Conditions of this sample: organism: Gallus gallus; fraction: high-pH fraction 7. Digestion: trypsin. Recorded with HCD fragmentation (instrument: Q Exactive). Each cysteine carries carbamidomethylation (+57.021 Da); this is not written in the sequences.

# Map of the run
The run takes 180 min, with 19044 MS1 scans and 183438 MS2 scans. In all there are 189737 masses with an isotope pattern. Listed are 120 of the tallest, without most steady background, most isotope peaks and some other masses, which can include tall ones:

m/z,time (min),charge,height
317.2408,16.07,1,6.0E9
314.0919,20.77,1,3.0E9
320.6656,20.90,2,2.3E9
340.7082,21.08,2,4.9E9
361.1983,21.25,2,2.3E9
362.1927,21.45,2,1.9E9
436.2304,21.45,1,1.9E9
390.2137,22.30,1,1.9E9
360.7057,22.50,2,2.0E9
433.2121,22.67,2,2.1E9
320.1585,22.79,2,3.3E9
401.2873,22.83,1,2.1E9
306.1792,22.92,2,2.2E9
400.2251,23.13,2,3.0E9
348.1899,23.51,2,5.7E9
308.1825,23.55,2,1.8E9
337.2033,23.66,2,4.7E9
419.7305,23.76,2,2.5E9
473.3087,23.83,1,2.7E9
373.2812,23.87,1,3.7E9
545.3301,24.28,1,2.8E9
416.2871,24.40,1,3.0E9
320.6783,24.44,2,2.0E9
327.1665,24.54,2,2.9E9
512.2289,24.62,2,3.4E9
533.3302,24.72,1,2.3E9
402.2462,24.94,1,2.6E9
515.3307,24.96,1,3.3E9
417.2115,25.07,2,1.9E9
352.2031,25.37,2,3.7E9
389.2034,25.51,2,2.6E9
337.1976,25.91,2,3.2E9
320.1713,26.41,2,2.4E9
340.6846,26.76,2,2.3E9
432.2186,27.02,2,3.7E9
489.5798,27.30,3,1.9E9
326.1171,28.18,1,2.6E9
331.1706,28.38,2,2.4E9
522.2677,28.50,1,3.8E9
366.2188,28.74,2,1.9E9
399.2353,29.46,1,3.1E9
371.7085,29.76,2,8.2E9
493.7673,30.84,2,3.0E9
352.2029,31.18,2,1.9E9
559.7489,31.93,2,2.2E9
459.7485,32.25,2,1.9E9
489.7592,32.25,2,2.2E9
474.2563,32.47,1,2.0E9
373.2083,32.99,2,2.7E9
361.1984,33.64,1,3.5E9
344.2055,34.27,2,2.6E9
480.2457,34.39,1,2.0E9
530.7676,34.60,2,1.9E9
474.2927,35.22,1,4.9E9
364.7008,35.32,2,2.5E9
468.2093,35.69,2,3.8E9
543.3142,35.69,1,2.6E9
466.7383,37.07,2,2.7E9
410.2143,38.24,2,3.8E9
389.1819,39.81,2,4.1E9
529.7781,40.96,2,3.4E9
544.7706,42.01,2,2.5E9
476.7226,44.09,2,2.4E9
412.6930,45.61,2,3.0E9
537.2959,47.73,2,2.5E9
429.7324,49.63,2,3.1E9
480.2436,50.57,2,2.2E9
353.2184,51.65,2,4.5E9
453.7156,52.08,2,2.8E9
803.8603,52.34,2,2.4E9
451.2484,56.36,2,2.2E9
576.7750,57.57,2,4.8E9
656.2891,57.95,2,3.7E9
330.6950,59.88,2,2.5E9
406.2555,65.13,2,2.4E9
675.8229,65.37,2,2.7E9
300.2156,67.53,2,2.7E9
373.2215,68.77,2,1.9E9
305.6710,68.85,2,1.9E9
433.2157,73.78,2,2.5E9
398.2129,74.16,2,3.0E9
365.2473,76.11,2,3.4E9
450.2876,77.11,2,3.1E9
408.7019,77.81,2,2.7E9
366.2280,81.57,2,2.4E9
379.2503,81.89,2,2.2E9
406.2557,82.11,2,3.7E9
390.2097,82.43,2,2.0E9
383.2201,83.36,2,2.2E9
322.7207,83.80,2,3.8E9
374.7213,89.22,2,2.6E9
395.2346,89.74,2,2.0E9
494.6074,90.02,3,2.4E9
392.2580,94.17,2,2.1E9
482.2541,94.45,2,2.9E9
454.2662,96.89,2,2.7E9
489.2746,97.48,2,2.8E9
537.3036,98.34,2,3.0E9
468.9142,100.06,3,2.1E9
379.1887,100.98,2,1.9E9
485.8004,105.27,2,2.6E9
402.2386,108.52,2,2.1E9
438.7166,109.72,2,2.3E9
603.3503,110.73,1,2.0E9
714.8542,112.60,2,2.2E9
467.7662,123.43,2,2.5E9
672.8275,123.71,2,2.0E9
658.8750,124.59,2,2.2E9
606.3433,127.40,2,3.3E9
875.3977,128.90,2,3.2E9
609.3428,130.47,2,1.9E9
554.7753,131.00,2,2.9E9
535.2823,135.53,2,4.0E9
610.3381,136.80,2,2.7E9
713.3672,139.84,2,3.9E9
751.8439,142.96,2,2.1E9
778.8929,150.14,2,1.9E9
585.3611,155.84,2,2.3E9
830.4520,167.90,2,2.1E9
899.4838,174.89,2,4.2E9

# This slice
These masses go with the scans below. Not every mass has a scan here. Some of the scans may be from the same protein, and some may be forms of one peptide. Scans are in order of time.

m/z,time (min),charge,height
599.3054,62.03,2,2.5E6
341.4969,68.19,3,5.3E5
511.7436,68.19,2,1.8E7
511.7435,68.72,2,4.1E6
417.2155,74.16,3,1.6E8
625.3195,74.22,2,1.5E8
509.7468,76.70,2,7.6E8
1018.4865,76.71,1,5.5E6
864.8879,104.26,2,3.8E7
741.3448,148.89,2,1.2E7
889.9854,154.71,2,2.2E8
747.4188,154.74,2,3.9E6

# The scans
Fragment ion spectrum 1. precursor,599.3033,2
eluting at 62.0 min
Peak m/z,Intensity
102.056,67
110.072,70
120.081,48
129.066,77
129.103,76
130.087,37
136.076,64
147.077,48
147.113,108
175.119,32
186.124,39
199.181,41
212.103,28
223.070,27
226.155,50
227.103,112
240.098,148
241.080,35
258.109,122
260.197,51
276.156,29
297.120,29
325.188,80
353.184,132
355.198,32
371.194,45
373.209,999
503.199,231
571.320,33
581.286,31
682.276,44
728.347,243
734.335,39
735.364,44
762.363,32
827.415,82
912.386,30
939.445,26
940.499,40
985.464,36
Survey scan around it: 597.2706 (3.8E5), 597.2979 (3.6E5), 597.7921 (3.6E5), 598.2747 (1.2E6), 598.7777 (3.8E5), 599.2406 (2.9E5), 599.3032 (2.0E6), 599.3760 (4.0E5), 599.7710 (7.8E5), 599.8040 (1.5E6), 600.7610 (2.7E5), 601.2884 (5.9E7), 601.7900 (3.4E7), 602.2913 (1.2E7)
Proposed sequence: EQIVPKPEEE
Probability correct: 0.85
Matched peaks: 728.35 [y6], 503.20 [y4], 240.10 [b2-H2O], 353.18 [b3-H2O], 258.11 [b2], 827.42 [y7], 102.06 [a1], 371.19 [b3], 940.50 [y8], 241.08 [b2-NH3], 355.20 [int(KPE)]

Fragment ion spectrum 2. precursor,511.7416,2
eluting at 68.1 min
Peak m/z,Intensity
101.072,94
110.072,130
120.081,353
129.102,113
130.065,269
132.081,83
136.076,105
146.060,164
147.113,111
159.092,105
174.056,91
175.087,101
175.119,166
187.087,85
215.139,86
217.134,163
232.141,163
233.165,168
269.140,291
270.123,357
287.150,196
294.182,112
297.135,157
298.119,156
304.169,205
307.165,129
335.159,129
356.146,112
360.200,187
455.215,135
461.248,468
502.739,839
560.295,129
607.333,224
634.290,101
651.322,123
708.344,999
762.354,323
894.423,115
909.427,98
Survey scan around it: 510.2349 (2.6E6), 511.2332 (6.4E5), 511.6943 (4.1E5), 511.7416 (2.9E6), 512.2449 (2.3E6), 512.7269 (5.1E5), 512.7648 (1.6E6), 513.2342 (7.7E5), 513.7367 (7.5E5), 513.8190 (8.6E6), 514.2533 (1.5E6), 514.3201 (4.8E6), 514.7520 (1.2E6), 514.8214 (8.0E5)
Proposed sequence: QWGW[Trp->Kynurenin]TQGR
Probability correct: 0.90
Matched peaks: 708.34 [y6], 502.74 [precursor-H2O²⁺], 461.25 [y4], 287.15 [a2], 360.20 [y3], 175.12 [y1], 232.14 [y2], 297.14 [b2-H2O], 298.12 [b2-NH3], 651.32 [y5], 894.42 [y7], 159.09 [imm(W)], 634.29 [y5-NH3], 101.07 [a1]

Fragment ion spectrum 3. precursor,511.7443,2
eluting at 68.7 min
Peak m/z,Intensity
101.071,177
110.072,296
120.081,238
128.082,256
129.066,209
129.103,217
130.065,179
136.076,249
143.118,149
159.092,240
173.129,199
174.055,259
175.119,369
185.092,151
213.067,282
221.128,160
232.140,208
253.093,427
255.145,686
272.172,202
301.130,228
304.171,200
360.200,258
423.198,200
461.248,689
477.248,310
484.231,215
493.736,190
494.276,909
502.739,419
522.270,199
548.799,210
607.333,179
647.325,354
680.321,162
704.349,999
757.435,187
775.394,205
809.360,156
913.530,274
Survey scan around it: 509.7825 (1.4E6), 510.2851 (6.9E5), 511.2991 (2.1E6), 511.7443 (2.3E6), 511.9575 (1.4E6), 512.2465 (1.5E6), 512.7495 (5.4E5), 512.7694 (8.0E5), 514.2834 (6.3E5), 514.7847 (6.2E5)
The same precursor as scan 2. A modification may sit on another residue here, which would move the fragments between the two sites. The peaks in common include scan 2's y1, y2, y3 and y4.
Proposed sequence: QW[Trp->Kynurenin]GWTQGR
Probability correct: 0.90
Matched peaks: 704.35 [y6], 461.25 [y4], 502.74 [precursor-H2O²⁺], 175.12 [y1], 647.33 [y5], 360.20 [y3], 159.09 [imm(W)], 301.13 [b2-H2O], 232.14 [y2], 101.07 [a1]

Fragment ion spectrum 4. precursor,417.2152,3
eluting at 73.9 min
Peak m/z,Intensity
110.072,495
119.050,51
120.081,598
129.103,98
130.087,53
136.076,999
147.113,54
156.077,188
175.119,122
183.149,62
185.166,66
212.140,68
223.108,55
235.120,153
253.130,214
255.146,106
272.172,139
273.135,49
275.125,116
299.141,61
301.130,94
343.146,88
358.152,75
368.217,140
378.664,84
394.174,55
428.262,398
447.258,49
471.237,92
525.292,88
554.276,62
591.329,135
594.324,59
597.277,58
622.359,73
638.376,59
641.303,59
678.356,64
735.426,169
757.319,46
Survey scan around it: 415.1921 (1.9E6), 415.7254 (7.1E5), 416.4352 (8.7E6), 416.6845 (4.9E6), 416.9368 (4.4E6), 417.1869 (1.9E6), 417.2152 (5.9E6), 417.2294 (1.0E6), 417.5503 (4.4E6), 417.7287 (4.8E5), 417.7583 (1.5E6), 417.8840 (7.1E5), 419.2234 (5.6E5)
Proposed sequence: HYGITSYGVPR
Probability correct: 0.99
Matched peaks: 136.08 [imm(Y)], 110.07 [imm(H)], 428.26 [y4], 272.17 [y2], 591.33 [y5], 175.12 [y1], 255.15 [y2-NH3], 301.13 [b2], 471.24 [b4], 358.15 [b3], 678.36 [y6], 554.28 [b5-H2O], 641.30 [b6-H2O], 273.14 [a2]

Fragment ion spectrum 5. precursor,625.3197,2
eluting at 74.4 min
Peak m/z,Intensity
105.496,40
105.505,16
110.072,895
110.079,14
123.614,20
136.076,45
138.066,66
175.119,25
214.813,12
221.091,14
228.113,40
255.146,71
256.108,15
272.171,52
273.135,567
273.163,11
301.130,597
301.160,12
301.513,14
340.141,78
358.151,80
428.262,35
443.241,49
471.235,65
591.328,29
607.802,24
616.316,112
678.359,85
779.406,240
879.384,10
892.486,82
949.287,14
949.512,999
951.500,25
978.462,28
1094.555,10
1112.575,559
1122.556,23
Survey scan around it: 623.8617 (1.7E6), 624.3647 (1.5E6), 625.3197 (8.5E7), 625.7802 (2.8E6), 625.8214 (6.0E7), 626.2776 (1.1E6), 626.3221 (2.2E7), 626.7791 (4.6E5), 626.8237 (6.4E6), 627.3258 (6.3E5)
Same neutral mass as scan 4, at another charge. The peaks in common include scan 4's b2, b3, b4, y1, y2, y4, y5 and y6.
Proposed sequence: HYGITSYGVPR
Probability correct: 0.99
Matched peaks: 949.51 [y9], 110.07 [imm(H)], 301.13 [b2], 273.14 [a2], 1112.58 [y10], 779.41 [y7], 616.32 [precursor-H2O²⁺], 678.36 [y6], 892.49 [y8], 358.15 [b3], 340.14 [b3-H2O], 255.15 [y2-NH3], 471.24 [b4], 272.17 [y2], 443.24 [a4], 136.08 [imm(Y)], 428.26 [y4], 591.33 [y5], 978.46 [b9], 175.12 [y1], 221.09 [int(YG)], 1094.56 [y10-H2O]

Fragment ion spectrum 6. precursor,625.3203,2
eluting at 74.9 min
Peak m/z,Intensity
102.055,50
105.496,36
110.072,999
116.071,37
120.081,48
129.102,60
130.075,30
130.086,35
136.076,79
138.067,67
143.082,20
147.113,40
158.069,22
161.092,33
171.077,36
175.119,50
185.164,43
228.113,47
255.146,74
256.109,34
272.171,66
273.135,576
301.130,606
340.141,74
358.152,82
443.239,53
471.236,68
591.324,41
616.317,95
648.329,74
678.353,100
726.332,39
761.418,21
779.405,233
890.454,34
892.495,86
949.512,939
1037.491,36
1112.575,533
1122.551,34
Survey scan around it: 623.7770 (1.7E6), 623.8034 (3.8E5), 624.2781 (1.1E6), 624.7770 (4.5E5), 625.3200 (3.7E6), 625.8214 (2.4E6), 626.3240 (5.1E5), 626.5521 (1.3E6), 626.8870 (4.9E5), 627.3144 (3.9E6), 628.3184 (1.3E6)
The same precursor as scan 5. Shared peaks include that scan's y1, y2, y5, y6, y7, y8, y9 and y10.
Proposed sequence: HYGITSYGVPR
Probability correct: 0.99
Matched peaks: 110.07 [imm(H)], 949.51 [y9], 301.13 [b2], 273.14 [a2], 1112.58 [y10], 779.41 [y7], 678.35 [y6], 616.32 [precursor-H2O²⁺], 892.50 [y8], 358.15 [b3], 136.08 [imm(Y)], 255.15 [y2-NH3], 340.14 [b3-H2O], 471.24 [b4], 272.17 [y2], 443.24 [a4], 175.12 [y1], 591.32 [y5]

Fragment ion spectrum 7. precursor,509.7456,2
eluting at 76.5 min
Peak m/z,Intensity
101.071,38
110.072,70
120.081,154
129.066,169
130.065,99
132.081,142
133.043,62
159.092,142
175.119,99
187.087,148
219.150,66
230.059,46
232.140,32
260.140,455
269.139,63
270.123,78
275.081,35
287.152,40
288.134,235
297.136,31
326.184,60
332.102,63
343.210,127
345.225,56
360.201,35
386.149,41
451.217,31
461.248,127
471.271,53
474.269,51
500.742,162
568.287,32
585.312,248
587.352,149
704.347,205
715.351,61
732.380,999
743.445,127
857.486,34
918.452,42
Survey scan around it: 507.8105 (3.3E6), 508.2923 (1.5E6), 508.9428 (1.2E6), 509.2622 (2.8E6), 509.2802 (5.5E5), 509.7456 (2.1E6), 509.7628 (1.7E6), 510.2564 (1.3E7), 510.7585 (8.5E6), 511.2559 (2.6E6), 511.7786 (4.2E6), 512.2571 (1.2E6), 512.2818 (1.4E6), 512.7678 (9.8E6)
Against scan 2, the neutral mass is about 3.99 Da lighter. The peaks in common include that scan's y1, y2, y3 and y4. Shifted by that mass: scan 2's y6 to 704.35.
Proposed sequence: QWGWTQGR
Probability correct: 0.99
Matched peaks: 704.35 [y6], 500.74 [precursor-H2O²⁺], 159.09 [imm(W)], 461.25 [y4], 175.12 [y1], 287.15 [a2], 101.07 [a1], 360.20 [y3], 232.14 [y2], 297.14 [b2-H2O]
Probably co-isolated: CNGVLEGIR (2+), giving 275.08 [b2], 332.10 [b3], 345.23 [y3], 474.27 [y4], 587.35 [y5], 743.45 [y7], 857.49 [y8]

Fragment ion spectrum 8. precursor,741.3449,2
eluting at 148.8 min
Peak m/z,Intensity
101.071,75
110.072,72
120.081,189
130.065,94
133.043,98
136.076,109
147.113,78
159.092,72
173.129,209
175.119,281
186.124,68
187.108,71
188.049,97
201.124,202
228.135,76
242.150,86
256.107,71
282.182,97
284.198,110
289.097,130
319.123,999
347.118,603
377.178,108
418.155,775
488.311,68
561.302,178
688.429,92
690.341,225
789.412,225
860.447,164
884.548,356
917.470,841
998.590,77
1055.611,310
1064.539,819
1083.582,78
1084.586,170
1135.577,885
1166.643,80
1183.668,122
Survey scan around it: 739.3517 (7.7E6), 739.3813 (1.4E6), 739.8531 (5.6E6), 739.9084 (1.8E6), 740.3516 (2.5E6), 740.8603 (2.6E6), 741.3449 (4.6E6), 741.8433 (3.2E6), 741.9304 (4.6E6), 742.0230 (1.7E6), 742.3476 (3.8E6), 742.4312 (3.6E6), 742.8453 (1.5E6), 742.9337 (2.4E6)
Proposed sequence: CWAFGAVEAISDR
Probability correct: 0.99
Matched peaks: 319.12 [a2], 1135.58 [y11], 917.47 [y9], 1064.54 [y10], 418.16 [b3], 347.12 [b2], 175.12 [y1], 789.41 [y7], 690.34 [y6], 173.13 [int(IS-CO)], 201.12 [int(IS)], 120.08 [imm(F)], 561.30 [y5], 860.45 [y8], 377.18 [y3], 133.04 [a1], 228.14 [int(GAV)], 159.09 [imm(W)]

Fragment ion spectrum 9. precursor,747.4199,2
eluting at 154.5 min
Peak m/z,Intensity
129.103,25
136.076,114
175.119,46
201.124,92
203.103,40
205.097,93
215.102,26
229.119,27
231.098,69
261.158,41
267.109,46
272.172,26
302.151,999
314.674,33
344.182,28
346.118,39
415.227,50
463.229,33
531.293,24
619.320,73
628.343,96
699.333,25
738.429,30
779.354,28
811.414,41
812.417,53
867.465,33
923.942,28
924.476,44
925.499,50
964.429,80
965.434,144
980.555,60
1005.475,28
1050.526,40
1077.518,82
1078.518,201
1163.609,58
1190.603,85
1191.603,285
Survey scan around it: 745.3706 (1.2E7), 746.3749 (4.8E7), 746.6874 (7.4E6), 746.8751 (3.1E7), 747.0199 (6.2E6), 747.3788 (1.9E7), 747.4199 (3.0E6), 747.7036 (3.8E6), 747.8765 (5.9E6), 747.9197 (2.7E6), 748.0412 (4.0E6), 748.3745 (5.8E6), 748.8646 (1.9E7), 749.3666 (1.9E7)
Proposed sequence: VDSLVIEHIQVNK
Probability correct: 0.60
Also possible: VDSLVIEHLQVNK, 0.25
These differ only by I and L, which have the same mass.
Matched peaks (best match): 980.56 [y8], 261.16 [y2], 867.47 [y7], 738.43 [y6], 215.10 [b2], 129.10 [y1-H2O]

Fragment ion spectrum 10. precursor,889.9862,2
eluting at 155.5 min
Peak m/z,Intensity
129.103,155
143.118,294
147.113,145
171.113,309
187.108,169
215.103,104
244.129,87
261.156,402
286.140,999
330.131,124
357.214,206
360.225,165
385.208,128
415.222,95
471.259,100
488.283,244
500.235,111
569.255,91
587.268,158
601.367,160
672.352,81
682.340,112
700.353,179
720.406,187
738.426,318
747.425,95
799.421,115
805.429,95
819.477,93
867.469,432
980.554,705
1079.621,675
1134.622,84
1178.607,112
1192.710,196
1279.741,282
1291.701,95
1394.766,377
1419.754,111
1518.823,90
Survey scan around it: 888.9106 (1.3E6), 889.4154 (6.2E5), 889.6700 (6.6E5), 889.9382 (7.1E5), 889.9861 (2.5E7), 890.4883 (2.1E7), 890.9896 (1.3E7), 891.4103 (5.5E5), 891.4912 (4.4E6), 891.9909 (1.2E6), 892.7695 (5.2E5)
Proposed sequence: GLDVDSLVIEHIQVNK
Probability correct: 0.75
Also possible: GLDVDSLVIEHLQVNK, 0.25
These differ only by I and L, which have the same mass.
Matched peaks (best match): 286.14 [b3], 980.55 [y8], 1079.62 [y9], 867.47 [y7], 261.16 [y2], 1394.77 [y12], 738.43 [y6], 171.11 [b2], 143.12 [a2], 1279.74 [y11], 488.28 [y4], 357.21 [a4], 1192.71 [y10], 700.35 [b7], 187.11 [int(DV-CO)], 360.23 [y3], 601.37 [y5], 587.27 [b6], 129.10 [y1-H2O], 147.11 [y1], 385.21 [b4], 330.13 [int(DVD)], 799.42 [b8], 1178.61 [b11], 682.34 [b7-H2O], 500.24 [b5], 1419.75 [b13], 215.10 [int(DV)], 471.26 [y4-NH3], 415.22 [int(VDSL)], 747.43 [y13²⁺], 1291.70 [b12], 569.26 [b6-H2O], 1518.82 [b14], 244.13 [y2-NH3]

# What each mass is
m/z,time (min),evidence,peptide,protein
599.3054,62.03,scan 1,EQIVPKPEEE,RPL17
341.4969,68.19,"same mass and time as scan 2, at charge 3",QWGW[Trp->Kynurenin]TQGR,RPL17
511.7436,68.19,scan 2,QWGW[Trp->Kynurenin]TQGR,RPL17
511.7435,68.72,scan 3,QW[Trp->Kynurenin]GWTQGR,RPL17
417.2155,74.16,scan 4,HYGITSYGVPR,CTSB
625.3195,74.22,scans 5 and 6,HYGITSYGVPR,CTSB
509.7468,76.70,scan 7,QWGWTQGR,RPL17
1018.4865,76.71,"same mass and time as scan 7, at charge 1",QWGWTQGR,RPL17
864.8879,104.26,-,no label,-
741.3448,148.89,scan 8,CWAFGAVEAISDR,CTSB
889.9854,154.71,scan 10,GLDVDSLVIEHIQVNK (I or L uncertain),RPL17
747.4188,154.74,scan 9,VDSLVIEHIQVNK (I or L uncertain),RPL17

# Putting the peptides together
- Scans 1, 2, 3, 7, 9 and 10: 4 peptides of Large ribosomal subunit protein uL22 (RPL17, P18621, Homo sapiens). These scans cover residues 75-82, 106-121 and 154-163 of its 184 residues.
- Scans 4, 5, 6 and 8: 2 peptides of Cathepsin B (CTSB, P43233). These scans cover residues 108-120 and 225-235 of its 340 residues.